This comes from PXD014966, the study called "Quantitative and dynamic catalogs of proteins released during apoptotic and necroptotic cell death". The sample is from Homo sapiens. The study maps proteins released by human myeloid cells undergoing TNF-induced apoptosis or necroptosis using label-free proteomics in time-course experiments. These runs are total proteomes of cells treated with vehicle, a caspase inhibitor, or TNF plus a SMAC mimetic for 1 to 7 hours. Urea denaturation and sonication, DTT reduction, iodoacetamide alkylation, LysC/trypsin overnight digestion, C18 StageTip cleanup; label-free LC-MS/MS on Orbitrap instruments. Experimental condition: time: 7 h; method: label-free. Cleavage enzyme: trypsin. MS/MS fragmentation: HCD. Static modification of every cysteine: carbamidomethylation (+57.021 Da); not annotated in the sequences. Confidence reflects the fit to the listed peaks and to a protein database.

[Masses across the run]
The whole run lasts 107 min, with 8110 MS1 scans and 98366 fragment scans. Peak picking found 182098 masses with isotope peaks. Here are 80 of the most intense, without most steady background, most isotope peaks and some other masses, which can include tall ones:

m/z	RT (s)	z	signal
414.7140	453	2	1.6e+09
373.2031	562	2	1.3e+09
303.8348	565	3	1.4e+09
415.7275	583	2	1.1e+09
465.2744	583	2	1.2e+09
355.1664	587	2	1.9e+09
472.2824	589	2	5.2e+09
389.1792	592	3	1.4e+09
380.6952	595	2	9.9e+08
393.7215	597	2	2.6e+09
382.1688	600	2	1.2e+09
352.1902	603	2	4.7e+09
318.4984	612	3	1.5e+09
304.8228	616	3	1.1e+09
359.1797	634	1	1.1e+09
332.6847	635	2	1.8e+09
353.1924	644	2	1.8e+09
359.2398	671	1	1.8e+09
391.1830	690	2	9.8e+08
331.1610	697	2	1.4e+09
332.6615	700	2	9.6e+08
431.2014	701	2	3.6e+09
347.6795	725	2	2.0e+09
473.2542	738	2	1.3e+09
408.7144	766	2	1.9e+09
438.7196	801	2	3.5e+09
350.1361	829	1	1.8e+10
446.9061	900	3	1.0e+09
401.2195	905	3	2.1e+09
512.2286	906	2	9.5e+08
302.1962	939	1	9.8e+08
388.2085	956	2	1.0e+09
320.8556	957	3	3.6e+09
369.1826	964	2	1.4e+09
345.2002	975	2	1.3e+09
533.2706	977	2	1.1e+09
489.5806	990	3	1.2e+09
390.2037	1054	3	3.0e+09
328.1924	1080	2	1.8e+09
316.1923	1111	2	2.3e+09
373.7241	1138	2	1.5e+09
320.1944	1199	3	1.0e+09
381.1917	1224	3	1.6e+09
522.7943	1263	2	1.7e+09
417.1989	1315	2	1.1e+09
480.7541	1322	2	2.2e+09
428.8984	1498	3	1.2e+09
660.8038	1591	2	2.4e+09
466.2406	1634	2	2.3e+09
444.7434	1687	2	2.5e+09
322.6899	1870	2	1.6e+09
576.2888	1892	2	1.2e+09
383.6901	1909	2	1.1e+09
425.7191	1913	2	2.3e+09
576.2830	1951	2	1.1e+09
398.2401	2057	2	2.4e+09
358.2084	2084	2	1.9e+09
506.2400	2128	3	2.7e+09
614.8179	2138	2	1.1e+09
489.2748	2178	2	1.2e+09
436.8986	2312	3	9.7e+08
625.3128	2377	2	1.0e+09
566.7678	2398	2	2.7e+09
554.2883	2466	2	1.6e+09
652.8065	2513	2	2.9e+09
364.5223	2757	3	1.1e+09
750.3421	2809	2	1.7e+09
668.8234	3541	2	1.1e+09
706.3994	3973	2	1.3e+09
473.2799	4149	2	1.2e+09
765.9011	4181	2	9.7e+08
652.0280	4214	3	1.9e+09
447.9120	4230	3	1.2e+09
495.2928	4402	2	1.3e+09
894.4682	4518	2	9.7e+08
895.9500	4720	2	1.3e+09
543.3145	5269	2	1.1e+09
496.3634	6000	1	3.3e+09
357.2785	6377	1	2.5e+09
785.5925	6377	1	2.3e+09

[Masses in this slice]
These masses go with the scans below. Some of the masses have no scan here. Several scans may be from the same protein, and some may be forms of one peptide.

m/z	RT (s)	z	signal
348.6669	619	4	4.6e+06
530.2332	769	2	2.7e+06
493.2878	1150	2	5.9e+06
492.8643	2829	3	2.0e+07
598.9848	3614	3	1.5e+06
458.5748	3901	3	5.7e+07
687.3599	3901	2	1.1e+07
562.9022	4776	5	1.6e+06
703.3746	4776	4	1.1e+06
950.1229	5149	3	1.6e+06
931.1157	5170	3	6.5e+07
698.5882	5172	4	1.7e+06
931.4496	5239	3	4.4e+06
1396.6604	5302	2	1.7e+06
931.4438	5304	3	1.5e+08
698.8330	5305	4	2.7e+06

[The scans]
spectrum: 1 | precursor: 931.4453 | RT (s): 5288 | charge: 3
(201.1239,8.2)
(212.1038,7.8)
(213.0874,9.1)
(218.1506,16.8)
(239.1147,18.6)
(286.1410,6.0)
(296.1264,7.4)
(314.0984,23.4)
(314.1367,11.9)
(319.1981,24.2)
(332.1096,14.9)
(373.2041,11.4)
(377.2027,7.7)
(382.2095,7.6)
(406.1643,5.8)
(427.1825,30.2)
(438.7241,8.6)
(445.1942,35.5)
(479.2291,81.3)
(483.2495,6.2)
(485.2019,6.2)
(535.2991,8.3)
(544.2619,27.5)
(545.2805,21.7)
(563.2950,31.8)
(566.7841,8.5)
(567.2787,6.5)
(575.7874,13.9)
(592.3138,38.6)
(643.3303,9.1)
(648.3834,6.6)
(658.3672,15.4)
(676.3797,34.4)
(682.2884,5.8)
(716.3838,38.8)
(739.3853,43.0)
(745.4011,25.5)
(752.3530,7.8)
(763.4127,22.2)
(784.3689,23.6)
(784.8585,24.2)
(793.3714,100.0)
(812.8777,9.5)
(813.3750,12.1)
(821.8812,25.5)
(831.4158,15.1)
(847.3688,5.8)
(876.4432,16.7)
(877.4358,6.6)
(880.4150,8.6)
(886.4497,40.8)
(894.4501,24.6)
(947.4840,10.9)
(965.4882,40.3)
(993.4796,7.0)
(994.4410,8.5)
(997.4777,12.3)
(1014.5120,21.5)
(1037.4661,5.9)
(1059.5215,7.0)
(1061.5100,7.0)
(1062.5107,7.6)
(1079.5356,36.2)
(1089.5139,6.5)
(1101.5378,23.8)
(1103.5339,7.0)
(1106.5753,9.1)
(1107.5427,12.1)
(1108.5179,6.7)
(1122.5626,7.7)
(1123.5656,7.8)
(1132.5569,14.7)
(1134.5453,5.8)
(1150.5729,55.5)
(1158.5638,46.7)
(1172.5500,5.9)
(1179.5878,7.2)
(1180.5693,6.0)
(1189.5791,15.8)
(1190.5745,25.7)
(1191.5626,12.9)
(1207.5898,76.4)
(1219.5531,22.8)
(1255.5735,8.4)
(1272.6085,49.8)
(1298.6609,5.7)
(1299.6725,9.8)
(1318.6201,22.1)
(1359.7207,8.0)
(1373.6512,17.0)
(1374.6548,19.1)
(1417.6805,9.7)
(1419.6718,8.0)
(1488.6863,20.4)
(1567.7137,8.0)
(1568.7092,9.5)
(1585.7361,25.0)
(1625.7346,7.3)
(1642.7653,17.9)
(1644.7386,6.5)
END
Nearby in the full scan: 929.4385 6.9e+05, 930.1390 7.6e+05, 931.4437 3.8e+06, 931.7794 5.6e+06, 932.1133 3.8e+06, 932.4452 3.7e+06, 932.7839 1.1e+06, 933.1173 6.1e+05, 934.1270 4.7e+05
Fragment ions:
y2 +AK: 218.1506
y3 +T: 319.1981
y4 +C: 479.2291
y5 +I: 592.3138
y6 +F: 739.3853
y7 +F: 886.4497
y8 +Q: 1014.5120
y9 +S: 1101.5378
y10 +G: 1158.5638
y11 +N: 1272.6085
y12 +T: 1373.6512
y13 +N(+0.98): 1488.6863
y14 +P: 1585.7361
y14++: 793.3714
y15 +G: 1642.7653
y15++: 821.8812
b2 +HT: 239.1147
b6: 563.2950
b7 +L: 676.3797
b8 +S: 763.4127
b8++: 382.2095
b9 +M: 894.4501
b10 +A: 965.4882
b10++: 483.2495
b11 +N: 1079.5356
b12 +A: 1150.5729
b12++: 575.7874
b13 +G: 1207.5898
b15 +PN(+0.98): 1419.6718
y2-NH3: 201.1239
y8-NH3: 997.4777
y11-NH3: 1255.5735
y14-H2O: 1567.7137
y14-NH3: 1568.7092
y14-H2O++: 784.3689
y14-NH3++: 784.8585
y15-NH3: 1625.7346
y15-H2O++: 812.8777
y15-NH3++: 813.3750
y23-H2O++: 1191.5626
b6-H2O: 545.2805
b7-H2O: 658.3672
b8-H2O: 745.4011
b8-H2O++: 373.2041
b9-H2O: 876.4432
b9-H2O++: 438.7241
b10-H2O: 947.4840
b11-NH3: 1062.5107
b12-H2O: 1132.5569
b12-H2O++: 566.7841
b12-NH3++: 567.2787
b13-H2O: 1189.5791
b13-NH3: 1190.5745
b16-NH3++: 752.3530
a6: 535.2991
a7: 648.3834
GPG internal: 212.1038
PN(+0.98) internal: 213.0874
PN(+0.98)T-H2O internal: 296.1264
PN(+0.98)T internal: 314.1367
PN(+0.98)TNG internal: 485.2019
y12 M+1: 1374.6548
Likeliest peptide: HTGPGILSMANAGPN(+0.98)TNGSQFFICTAK
Chance of being right: 95%
Could also be: none close

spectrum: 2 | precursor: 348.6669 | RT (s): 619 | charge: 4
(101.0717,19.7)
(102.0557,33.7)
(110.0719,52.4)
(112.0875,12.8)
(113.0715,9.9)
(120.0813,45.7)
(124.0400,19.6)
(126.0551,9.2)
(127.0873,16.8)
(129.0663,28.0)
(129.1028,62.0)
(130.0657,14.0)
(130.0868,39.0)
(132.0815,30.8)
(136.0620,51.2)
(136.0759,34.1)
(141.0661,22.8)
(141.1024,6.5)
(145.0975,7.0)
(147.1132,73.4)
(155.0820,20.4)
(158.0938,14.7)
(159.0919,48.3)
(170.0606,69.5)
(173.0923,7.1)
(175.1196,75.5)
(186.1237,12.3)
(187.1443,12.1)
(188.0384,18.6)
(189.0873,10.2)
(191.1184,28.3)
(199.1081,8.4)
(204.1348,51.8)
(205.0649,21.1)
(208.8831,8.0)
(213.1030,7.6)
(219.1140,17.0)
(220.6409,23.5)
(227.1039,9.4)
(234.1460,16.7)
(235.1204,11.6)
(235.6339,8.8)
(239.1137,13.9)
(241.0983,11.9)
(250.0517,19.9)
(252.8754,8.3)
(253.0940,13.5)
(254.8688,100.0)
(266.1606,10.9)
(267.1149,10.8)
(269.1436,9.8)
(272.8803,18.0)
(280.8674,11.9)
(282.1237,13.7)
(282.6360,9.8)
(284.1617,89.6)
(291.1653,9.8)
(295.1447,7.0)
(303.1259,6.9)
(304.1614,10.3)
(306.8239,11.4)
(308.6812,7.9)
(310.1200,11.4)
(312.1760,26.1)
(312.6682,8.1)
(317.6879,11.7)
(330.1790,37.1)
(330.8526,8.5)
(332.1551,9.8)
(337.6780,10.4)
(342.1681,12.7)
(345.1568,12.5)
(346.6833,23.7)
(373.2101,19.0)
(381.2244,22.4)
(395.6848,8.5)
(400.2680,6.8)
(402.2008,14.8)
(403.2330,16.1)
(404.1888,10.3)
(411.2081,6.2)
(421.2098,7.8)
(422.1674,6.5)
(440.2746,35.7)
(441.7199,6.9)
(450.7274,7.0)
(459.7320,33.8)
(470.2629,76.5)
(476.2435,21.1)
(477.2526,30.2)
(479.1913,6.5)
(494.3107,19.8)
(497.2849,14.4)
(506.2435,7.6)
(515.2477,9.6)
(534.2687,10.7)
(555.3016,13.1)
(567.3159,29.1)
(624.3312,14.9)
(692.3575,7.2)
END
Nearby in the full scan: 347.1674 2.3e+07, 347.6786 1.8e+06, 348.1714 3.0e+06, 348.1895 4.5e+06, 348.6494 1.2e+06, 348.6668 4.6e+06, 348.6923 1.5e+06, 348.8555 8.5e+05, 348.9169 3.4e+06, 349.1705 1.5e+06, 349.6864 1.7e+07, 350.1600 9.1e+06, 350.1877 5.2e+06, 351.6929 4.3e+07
Fragment ions:
y1 +K: 147.1132
y3 +HR: 440.2746
y3++: 220.6409
y4 +D: 555.3016
y5 +H: 692.3575
y5++: 346.6833
y6++ +E: 411.2081
y7++ +P: 459.7320
y7+++: 306.8239
b3 +WAS: 345.1568
y1-H2O: 129.1028
y1-NH3: 130.0868
y5-H2O++: 337.6780
y6-H2O++: 402.2008
y7-H2O++: 450.7274
y8-H2O++: 515.2477
PEHD internal: 479.1913
immonium E: 102.0557
immonium H: 110.0719
immonium R-NH3: 112.0875
immonium W: 159.0919
Likeliest peptide: WASEPEHDHRK
Chance of being right: 99%
Could also be: none close

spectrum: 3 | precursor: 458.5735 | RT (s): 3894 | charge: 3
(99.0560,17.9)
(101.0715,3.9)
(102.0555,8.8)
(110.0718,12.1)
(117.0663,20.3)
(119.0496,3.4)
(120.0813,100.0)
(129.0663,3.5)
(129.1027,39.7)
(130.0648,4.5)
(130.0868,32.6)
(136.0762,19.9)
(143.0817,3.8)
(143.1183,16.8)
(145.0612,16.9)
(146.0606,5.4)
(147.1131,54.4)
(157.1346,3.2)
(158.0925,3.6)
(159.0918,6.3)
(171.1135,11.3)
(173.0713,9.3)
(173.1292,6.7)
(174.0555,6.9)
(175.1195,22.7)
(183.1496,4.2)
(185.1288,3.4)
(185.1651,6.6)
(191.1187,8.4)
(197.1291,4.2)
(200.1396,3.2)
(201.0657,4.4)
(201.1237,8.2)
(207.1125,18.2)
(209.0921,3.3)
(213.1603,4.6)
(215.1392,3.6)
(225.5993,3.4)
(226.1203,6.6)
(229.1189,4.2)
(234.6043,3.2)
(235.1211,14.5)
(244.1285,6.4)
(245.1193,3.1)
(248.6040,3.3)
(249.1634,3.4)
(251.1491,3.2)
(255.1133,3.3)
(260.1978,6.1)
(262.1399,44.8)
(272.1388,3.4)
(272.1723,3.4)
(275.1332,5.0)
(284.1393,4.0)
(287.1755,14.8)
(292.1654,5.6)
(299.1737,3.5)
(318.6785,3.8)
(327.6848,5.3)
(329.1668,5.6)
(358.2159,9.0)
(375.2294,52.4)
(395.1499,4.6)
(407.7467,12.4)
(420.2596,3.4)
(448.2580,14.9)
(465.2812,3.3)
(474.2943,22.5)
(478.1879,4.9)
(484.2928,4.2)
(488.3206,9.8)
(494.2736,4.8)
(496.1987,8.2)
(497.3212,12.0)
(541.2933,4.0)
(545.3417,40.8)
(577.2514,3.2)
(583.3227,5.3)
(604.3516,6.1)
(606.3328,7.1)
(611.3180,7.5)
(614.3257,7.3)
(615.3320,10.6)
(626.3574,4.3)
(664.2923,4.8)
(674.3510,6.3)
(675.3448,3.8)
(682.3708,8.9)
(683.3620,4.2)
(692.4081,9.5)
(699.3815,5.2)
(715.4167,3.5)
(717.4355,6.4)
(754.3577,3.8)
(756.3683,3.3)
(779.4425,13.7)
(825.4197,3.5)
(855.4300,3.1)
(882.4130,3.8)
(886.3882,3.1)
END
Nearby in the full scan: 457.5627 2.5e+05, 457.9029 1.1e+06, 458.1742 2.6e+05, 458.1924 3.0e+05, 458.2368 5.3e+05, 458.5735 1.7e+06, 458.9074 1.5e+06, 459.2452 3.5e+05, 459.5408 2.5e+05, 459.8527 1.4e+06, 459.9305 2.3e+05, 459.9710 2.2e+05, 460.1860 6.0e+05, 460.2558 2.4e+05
Fragment ions:
y1 +R: 175.1195
y4 +LLS: 488.3206
y5 +G: 545.3417
y6 +F: 692.4081
y7 +S: 779.4425
b2 +PH: 235.1211
b3 +C: 395.1499
b4 +T: 496.1987
b4++: 248.6040
b8: 886.3882
y1-NH3: 158.0925
b4-H2O: 478.1879
b5-H2O: 577.2514
b6-H2O: 664.2923
immonium H: 110.0718
immonium F: 120.0813
Likeliest peptide: PHCTVSFGLLSR
Chance of being right: 99%
Could also be: none close

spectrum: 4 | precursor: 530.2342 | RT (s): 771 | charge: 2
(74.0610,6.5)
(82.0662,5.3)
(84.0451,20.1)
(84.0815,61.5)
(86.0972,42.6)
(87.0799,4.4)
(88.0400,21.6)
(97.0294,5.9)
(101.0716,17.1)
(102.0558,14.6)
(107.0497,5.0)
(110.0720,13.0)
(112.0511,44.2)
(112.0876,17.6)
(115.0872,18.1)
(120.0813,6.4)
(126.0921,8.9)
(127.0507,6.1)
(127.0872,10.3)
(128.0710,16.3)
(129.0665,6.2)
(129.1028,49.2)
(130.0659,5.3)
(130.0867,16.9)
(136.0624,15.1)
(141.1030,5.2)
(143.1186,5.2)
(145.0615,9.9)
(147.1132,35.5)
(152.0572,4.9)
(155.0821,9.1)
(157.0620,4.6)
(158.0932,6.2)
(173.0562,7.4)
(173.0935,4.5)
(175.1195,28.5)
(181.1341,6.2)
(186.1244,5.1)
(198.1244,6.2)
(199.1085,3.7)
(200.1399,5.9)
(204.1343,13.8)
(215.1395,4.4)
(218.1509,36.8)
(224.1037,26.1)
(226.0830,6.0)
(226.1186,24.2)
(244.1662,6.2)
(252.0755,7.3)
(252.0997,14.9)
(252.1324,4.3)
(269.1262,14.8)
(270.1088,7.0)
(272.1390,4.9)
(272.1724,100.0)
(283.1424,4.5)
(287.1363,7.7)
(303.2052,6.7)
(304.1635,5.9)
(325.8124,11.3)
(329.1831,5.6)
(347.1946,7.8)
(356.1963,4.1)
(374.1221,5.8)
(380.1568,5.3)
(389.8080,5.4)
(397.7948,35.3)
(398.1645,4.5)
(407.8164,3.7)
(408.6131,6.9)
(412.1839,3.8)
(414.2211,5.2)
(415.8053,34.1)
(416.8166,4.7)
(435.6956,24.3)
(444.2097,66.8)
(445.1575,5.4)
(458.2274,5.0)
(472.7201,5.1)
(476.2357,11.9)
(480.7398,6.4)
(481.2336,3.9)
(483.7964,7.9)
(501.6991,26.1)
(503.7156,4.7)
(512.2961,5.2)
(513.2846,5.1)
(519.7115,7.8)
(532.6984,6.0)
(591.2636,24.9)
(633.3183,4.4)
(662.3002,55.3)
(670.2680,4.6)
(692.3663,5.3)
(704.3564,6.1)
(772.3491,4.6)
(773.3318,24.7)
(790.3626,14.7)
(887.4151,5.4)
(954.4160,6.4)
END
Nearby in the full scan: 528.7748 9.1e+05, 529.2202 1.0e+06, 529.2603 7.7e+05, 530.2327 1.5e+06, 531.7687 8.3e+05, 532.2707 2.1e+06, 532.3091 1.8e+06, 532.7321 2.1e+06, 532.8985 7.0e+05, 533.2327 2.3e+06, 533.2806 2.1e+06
Fragment ions:
y1 +K: 147.1132
y2 +A: 218.1509
y3 +E: 347.1946
y4 +E: 476.2357
y5 +D: 591.2636
y6 +A: 662.3002
y7 +Q: 790.3626
y8 +P: 887.4151
y8++: 444.2097
y9++ +G: 472.7201
b2 +DG: 173.0562
b3 +P: 270.1088
b4 +Q: 398.1645
y1-H2O: 129.1028
y1-NH3: 130.0867
y2-H2O: 200.1399
y3-H2O: 329.1831
y4-H2O: 458.2274
y7-H2O: 772.3491
y7-NH3: 773.3318
y8-NH3++: 435.6956
b3-H2O: 252.0997
b4-H2O: 380.1568
a1: 88.0400
a2: 145.0615
GPQ internal: 283.1424
DEE internal: 374.1221
PQAD internal: 412.1839
ADEE internal: 445.1575
PQADEE internal: 670.2680
immonium E-H2O: 84.0451
immonium K-NH3: 84.0815
immonium Q: 101.0716
immonium E: 102.0558
Likeliest peptide: DGPQADEEAK
Chance of being right: 99%
Could also be: none close

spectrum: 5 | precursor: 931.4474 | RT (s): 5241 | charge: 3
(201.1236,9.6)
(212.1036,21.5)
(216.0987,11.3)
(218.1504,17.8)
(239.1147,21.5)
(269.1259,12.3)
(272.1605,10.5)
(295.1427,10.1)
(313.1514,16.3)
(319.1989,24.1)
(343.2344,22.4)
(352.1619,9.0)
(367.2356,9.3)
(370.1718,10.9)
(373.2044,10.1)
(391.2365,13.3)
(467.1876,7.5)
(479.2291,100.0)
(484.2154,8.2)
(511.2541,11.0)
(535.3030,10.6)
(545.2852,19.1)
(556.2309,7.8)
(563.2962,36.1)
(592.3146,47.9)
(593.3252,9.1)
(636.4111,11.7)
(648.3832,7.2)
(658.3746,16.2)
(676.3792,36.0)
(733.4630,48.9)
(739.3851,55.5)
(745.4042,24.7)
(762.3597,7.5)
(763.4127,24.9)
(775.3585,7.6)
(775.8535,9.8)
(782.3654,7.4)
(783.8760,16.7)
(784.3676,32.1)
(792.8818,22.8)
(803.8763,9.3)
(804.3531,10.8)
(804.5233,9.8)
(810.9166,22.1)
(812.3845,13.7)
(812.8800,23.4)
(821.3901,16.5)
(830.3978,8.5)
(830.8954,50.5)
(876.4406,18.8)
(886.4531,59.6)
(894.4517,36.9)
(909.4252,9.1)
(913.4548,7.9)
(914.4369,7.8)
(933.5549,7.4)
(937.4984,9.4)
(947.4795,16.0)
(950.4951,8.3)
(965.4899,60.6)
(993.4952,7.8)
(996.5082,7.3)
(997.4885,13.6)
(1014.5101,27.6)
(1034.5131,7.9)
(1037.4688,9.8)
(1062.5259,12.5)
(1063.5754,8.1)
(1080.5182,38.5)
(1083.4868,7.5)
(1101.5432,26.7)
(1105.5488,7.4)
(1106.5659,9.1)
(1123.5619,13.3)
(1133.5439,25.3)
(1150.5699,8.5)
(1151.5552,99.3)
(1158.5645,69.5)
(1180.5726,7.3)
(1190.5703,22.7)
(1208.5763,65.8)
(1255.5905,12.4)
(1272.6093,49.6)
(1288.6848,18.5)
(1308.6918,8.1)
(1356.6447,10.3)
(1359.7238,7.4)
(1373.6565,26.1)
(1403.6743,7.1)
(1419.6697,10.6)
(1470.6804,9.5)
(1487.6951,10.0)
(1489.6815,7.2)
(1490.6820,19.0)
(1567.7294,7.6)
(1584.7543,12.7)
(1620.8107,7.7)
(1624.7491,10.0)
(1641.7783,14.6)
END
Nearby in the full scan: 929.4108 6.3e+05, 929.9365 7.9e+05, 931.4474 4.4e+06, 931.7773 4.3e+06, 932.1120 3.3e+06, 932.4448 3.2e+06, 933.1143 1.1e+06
Same precursor as scan 1. A modification may sit on another residue here, which would move the fragments between the two sites. Shared peaks include that scan's y5, y6, y7, y8, y9, y10, y11 and y12.
Fragment ions:
y2 +AK: 218.1504
y3 +T: 319.1989
y4 +C: 479.2291
y5 +I: 592.3146
y6 +F: 739.3851
y7 +F: 886.4531
y8 +Q: 1014.5101
y9 +S: 1101.5432
y10 +G: 1158.5645
y11 +N: 1272.6093
y12 +T: 1373.6565
y13 +N: 1487.6951
y14 +P: 1584.7543
y14++: 792.8818
y15 +G: 1641.7783
y15++: 821.3901
b2 +HT: 239.1147
b6: 563.2962
b7 +L: 676.3792
b8 +S: 763.4127
b9 +M: 894.4517
b10 +A: 965.4899
b11 +N(+0.98): 1080.5182
b12 +A: 1151.5552
b13 +G: 1208.5763
b15 +PN: 1419.6697
y2-NH3: 201.1236
y8-H2O: 996.5082
y8-NH3: 997.4885
y11-NH3: 1255.5905
y13-NH3: 1470.6804
y14-NH3: 1567.7294
y14-H2O++: 783.8760
y14-NH3++: 784.3676
y15-NH3: 1624.7491
y15-H2O++: 812.3845
y15-NH3++: 812.8800
b6-H2O: 545.2852
b7-H2O: 658.3746
b8-H2O: 745.4042
b8-H2O++: 373.2044
b9-H2O: 876.4406
b10-H2O: 947.4795
b12-H2O: 1133.5439
b13-H2O: 1190.5703
a6: 535.3030
a7: 648.3832
a10: 937.4984
a12: 1123.5619
PN internal: 212.1036
NT internal: 216.0987
GPN internal: 269.1259
FF internal: 295.1427
PNT internal: 313.1514
GPNT internal: 370.1718
PNTNG internal: 484.2154
Likeliest peptide: HTGPGILSMAN(+0.98)AGPNTNGSQFFICTAK
Chance of being right: 99%
Could also be: none close

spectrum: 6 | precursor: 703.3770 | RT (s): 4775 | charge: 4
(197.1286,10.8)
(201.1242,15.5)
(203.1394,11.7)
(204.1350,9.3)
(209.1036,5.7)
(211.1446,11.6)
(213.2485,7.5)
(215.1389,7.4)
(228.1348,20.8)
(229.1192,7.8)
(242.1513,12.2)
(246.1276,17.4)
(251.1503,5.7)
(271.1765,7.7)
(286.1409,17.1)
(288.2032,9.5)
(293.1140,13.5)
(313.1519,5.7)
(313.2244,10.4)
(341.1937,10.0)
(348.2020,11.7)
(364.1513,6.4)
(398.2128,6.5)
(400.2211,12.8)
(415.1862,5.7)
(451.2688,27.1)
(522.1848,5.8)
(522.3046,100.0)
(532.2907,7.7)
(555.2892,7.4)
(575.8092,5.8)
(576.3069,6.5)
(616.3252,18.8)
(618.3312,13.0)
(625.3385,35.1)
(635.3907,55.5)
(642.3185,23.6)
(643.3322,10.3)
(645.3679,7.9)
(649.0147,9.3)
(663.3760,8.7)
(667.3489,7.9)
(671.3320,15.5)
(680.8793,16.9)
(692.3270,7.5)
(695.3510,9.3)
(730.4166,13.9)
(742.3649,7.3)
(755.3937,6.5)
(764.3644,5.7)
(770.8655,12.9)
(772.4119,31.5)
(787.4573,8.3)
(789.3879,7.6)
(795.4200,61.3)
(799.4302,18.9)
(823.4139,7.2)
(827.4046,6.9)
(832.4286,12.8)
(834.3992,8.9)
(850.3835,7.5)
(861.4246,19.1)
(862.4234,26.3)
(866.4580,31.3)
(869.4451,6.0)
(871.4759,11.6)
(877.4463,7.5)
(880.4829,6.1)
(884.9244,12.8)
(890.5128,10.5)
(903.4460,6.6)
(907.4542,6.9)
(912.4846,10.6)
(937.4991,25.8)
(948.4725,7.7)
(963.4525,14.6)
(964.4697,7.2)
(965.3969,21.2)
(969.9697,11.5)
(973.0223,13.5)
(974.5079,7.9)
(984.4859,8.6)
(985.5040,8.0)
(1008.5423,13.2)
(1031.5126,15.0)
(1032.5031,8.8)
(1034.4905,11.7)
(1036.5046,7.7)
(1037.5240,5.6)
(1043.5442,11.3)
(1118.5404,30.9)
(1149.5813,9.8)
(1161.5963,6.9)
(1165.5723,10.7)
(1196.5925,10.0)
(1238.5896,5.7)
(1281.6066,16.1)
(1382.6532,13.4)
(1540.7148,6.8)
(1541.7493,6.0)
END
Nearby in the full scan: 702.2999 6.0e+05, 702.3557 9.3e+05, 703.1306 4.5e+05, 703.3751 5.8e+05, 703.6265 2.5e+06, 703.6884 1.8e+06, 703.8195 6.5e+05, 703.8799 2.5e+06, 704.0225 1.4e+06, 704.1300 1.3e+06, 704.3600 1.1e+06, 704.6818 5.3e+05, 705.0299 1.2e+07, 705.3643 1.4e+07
Fragment ions:
y2 +IR: 288.2032
y3 +Y: 451.2688
y4 +A: 522.3046
y5 +I: 635.3907
y6 +C: 795.4200
y6++: 398.2128
y7 +A: 866.4580
y8 +A: 937.4991
y11 +GED: 1238.5896
b2 +PI: 211.1446
b3 +H: 348.2020
b6 +TTI: 663.3760
b8 +LN: 890.5128
b12++: 680.8793
b13++ +V: 730.4166
b17+++: 625.3385
b18++ +A: 973.0223
b18+++: 649.0147
b19++ +A: 1008.5423
y2-NH3: 271.1765
b5-H2O: 532.2907
b6-H2O: 645.3679
b16-NH3++: 871.4759
IGED internal: 415.1862
Likeliest peptide: PIHTTILNPHVHVIGEDAACIAYIR
Chance of being right: 99%
Could also be: none close

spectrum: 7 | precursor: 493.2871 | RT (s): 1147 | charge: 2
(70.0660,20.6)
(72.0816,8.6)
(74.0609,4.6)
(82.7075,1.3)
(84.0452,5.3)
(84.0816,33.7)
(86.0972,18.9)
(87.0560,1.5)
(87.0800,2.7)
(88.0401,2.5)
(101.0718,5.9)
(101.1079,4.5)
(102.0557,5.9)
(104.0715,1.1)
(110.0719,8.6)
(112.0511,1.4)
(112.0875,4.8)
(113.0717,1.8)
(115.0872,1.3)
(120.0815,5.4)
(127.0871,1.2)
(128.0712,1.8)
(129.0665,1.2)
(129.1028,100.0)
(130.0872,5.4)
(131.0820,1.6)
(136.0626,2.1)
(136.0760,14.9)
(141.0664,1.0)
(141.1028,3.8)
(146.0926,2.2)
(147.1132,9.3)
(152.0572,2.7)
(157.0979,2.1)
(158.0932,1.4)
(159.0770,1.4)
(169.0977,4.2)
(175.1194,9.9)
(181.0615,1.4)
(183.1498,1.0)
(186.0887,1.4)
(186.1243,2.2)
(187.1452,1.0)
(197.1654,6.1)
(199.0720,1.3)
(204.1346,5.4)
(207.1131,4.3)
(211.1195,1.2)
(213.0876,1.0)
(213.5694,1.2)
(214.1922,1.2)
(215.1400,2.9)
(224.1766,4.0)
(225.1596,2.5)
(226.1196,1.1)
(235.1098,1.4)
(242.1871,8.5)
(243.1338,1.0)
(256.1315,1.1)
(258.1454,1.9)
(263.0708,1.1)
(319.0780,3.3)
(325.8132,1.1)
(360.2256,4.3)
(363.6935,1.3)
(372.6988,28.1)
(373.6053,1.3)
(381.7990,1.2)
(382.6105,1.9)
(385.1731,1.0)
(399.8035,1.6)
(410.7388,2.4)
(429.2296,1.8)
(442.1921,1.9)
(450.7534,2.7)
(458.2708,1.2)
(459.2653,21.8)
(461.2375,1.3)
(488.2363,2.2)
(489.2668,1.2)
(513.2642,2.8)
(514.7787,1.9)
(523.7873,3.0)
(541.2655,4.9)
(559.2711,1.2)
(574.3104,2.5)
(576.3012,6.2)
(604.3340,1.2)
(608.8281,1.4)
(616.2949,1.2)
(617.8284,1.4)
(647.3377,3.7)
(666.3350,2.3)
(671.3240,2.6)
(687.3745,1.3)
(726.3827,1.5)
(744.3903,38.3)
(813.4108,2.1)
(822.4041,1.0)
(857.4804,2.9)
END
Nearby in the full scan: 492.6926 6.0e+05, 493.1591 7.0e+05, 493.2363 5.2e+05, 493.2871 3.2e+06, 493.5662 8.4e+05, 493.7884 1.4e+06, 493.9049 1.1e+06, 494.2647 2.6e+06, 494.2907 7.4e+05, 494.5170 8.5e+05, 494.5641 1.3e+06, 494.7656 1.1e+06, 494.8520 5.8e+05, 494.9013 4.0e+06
Fragment ions:
y1 +K: 147.1132
y2 +G: 204.1346
y4 +GV: 360.2256
y5 +E: 489.2668
y6 +S: 576.3012
y7 +A: 647.3377
y8 +P: 744.3903
y8++: 372.6988
y9 +L: 857.4804
b2 +KL: 242.1871
y1-H2O: 129.1028
y1-NH3: 130.0872
y2-H2O: 186.1243
y6-NH3: 559.2711
y8-H2O: 726.3827
y8-H2O++: 363.6935
b2-H2O: 224.1766
b2-NH3: 225.1596
a1: 101.1079
a2: 214.1922
PAS internal: 256.1315
PASE internal: 385.1731
PASEG internal: 442.1921
PASEGV internal: 541.2655
immonium P: 70.0660
immonium V: 72.0816
immonium E-H2O: 84.0452
immonium K-NH3: 84.0816
immonium L/I: 86.0972
immonium E: 102.0557
Likeliest peptide: KLPASEGVGK
Chance of being right: 99%
Could also be: none close

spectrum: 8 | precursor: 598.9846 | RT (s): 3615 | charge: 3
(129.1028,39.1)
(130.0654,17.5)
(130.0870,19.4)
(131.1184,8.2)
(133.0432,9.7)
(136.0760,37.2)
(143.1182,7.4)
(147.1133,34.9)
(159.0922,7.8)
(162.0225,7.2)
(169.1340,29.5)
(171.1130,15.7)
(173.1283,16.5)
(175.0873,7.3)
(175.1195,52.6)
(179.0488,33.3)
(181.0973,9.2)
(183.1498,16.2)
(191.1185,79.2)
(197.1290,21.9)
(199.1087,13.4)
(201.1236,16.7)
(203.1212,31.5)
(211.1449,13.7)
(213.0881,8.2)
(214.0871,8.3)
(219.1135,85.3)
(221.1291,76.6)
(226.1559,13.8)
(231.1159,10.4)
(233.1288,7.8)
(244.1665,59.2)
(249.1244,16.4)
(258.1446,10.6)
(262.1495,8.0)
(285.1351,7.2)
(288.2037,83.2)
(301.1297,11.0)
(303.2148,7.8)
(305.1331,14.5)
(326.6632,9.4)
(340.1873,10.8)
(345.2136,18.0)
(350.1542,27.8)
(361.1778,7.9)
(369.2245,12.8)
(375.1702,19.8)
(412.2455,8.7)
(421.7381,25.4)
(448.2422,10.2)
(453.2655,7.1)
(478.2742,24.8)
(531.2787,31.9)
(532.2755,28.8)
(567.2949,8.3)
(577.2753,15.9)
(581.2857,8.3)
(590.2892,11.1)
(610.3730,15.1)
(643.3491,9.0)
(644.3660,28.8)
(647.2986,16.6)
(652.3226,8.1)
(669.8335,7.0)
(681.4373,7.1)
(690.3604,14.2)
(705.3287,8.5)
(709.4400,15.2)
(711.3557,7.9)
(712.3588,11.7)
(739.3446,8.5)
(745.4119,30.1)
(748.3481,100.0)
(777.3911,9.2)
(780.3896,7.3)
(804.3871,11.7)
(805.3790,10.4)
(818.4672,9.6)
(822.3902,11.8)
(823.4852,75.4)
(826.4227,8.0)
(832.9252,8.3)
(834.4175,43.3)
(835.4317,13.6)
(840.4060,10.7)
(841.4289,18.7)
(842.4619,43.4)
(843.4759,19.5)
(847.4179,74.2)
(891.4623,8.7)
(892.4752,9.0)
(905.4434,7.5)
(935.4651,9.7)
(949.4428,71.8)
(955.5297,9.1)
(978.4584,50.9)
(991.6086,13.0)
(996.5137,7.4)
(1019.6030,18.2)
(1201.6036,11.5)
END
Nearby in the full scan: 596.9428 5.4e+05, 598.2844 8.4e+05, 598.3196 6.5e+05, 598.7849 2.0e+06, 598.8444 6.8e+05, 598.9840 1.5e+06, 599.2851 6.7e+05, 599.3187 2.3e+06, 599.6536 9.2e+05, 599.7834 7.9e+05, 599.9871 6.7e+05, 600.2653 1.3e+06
Fragment ions:
y1 +K: 147.1133
y2 +P: 244.1665
y3 +T: 345.2136
y5 +GE: 531.2787
y6 +L: 644.3660
y7 +T: 745.4119
y8 +P: 842.4619
y8++: 421.7381
y12: 1201.6036
y13++ +H: 669.8335
y16++ +PVF: 841.4289
b2 +IP: 211.1449
y1-H2O: 129.1028
y1-NH3: 130.0870
y2-H2O: 226.1559
y16-NH3++: 832.9252
b8-H2O: 834.4175
b9-H2O: 935.4651
b11-H2O++: 567.2949
a2: 183.1498
PVFHNG internal: 652.3226
Likeliest peptide: IPVFHNGSTPTLGETPK
Chance of being right: 99%
Could also be: none close

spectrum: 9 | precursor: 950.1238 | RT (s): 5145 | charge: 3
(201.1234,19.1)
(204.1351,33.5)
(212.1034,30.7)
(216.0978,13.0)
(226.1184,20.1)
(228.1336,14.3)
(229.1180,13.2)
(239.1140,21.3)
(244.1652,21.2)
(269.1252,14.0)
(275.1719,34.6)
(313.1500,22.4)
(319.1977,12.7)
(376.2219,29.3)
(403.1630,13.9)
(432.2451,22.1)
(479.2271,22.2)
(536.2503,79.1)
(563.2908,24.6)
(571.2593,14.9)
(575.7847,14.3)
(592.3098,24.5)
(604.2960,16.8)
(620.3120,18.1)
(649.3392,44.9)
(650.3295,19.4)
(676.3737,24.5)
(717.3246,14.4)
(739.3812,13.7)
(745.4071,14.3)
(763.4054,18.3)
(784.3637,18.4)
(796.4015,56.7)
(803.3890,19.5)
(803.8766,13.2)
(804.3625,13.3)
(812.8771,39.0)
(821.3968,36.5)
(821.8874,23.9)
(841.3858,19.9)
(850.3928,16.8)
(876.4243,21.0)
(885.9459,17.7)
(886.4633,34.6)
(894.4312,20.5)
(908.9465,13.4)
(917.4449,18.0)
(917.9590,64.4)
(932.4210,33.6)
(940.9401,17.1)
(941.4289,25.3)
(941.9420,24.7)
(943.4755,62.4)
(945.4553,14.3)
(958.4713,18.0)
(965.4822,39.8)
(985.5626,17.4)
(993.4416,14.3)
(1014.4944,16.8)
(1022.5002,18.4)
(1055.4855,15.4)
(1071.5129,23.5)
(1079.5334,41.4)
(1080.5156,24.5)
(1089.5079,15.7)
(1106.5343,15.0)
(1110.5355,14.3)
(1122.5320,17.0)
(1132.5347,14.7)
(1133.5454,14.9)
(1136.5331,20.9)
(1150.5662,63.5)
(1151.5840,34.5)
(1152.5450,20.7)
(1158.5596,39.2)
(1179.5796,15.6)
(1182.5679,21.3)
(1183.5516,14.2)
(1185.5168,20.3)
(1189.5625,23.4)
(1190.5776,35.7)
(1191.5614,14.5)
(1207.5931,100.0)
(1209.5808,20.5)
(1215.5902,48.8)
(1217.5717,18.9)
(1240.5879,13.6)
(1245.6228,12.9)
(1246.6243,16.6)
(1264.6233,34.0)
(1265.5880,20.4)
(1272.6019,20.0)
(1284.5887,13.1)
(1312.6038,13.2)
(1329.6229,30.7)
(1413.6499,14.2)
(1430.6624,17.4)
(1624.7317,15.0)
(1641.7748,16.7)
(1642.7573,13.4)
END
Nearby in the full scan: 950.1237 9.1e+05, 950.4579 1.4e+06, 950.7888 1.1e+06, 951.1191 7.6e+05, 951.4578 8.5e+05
Fragment ions: -
Likeliest peptide: not identified

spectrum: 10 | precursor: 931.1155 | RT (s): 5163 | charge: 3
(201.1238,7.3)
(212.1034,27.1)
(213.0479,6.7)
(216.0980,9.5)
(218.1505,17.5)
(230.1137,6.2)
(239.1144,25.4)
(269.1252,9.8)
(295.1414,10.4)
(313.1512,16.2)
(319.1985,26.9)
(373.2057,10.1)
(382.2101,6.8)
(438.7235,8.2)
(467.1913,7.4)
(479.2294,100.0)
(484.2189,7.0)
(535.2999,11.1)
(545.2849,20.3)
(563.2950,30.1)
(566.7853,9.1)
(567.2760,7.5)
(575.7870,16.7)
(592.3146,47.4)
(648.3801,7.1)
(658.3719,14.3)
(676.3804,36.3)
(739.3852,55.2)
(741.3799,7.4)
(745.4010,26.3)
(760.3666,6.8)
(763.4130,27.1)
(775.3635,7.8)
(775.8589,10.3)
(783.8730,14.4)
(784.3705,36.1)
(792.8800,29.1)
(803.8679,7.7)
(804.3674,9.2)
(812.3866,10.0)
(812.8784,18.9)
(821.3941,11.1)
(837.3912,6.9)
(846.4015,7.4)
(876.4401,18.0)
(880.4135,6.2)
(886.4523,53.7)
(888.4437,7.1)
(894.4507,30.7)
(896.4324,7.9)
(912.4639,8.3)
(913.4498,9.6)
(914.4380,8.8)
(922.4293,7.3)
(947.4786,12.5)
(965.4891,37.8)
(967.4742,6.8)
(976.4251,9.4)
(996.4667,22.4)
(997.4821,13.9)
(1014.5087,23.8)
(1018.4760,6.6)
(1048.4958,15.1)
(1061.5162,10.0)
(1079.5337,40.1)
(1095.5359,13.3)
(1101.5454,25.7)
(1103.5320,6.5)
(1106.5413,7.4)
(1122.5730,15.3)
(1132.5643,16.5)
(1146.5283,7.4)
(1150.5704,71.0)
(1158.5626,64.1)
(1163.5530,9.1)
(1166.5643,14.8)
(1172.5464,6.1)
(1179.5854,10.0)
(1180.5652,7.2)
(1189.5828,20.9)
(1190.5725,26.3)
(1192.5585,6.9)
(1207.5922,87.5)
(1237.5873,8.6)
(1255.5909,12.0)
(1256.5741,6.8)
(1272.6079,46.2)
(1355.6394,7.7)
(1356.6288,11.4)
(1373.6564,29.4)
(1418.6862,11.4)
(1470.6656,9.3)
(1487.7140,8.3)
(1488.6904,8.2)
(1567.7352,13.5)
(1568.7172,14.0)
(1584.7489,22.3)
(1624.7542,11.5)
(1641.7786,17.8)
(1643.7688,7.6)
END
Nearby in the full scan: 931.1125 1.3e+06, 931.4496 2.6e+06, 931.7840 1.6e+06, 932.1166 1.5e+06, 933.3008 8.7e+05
Compared with scan 1, this peptide measures about 0.99 Da lighter. The peaks in common include that scan's y5, y6, y7, y8, y9, y10, y11 and y12. Shifted by that mass, divided by the ion's charge: that scan's b15 to 1418.6862, y14 to 1584.7489, y14++ to 792.8800, y15 to 1641.7786, y15++ to 821.3941.
Fragment ions:
y2 +AK: 218.1505
y3 +T: 319.1985
y4 +C: 479.2294
y5 +I: 592.3146
y6 +F: 739.3852
y7 +F: 886.4523
y8 +Q: 1014.5087
y9 +S: 1101.5454
y10 +G: 1158.5626
y11 +N: 1272.6079
y12 +T: 1373.6564
y14 +PN: 1584.7489
y14++: 792.8800
y15 +G: 1641.7786
y15++: 821.3941
b2 +HT: 239.1144
b6: 563.2950
b7 +L: 676.3804
b8 +S: 763.4130
b8++: 382.2101
b9 +M: 894.4507
b10 +A: 965.4891
b11 +N: 1079.5337
b12 +A: 1150.5704
b12++: 575.7870
b13 +G: 1207.5922
b15 +PN: 1418.6862
b16++ +T: 760.3666
y2-NH3: 201.1238
y8-NH3: 997.4821
y11-NH3: 1255.5909
y12-H2O: 1355.6394
y12-NH3: 1356.6288
y13-NH3: 1470.6656
y14-NH3: 1567.7352
y14-H2O++: 783.8730
y14-NH3++: 784.3705
y15-NH3: 1624.7542
y15-H2O++: 812.3866
y15-NH3++: 812.8784
b6-H2O: 545.2849
b7-H2O: 658.3719
b8-H2O: 745.4010
b8-H2O++: 373.2057
b9-H2O: 876.4401
b9-H2O++: 438.7235
b10-H2O: 947.4786
b11-H2O: 1061.5162
b12-H2O: 1132.5643
b12-H2O++: 566.7853
b12-NH3++: 567.2760
b13-H2O: 1189.5828
b13-NH3: 1190.5725
b18-NH3++: 837.3912
b19-H2O++: 880.4135
b21-NH3++: 1018.4760
a6: 535.2999
a7: 648.3801
a12: 1122.5730
PN internal: 212.1034
NT internal: 216.0980
GPN internal: 269.1252
PNT-H2O internal: 295.1414
PNT internal: 313.1512
PNTNG internal: 484.2189
Likeliest peptide: HTGPGILSMANAGPNTNGSQFFICTAK
Chance of being right: 99%
Could also be: none close

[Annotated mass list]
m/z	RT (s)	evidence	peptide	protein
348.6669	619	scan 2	WASEPEHDHRK	CYC1
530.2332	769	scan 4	DGPQADEEAK	AP1G2
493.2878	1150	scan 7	KLPASEGVGK	WDR7
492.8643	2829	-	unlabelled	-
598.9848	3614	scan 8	IPVFHNGSTPTLGETPK	SLC4A7
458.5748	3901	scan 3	PHCTVSFGLLSR	WDR7
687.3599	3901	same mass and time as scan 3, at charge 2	PHCTVSFGLLSR	WDR7
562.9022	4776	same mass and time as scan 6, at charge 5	PIHTTILNPHVHVIGEDAACIAYIR	CAMK2G (or a close relative)
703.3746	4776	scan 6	PIHTTILNPHVHVIGEDAACIAYIR	CAMK2G (or a close relative)
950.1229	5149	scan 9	unlabelled	-
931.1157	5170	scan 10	HTGPGILSMANAGPNTNGSQFFICTAK	PPIA
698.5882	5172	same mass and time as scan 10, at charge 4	HTGPGILSMANAGPNTNGSQFFICTAK	PPIA
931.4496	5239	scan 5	HTGPGILSMAN(+0.98)AGPNTNGSQFFICTAK	PPIA
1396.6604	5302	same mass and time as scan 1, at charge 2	HTGPGILSMANAGPN(+0.98)TNGSQFFICTAK	PPIA
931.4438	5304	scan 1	HTGPGILSMANAGPN(+0.98)TNGSQFFICTAK	PPIA
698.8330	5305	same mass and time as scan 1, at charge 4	HTGPGILSMANAGPN(+0.98)TNGSQFFICTAK	PPIA

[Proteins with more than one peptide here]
- Scans 3 and 7: 2 peptides of WD repeat-containing protein 7 (WDR7, Q9Y4E6). These scans cover residues 829-840 and 868-877 of its 1490 residues.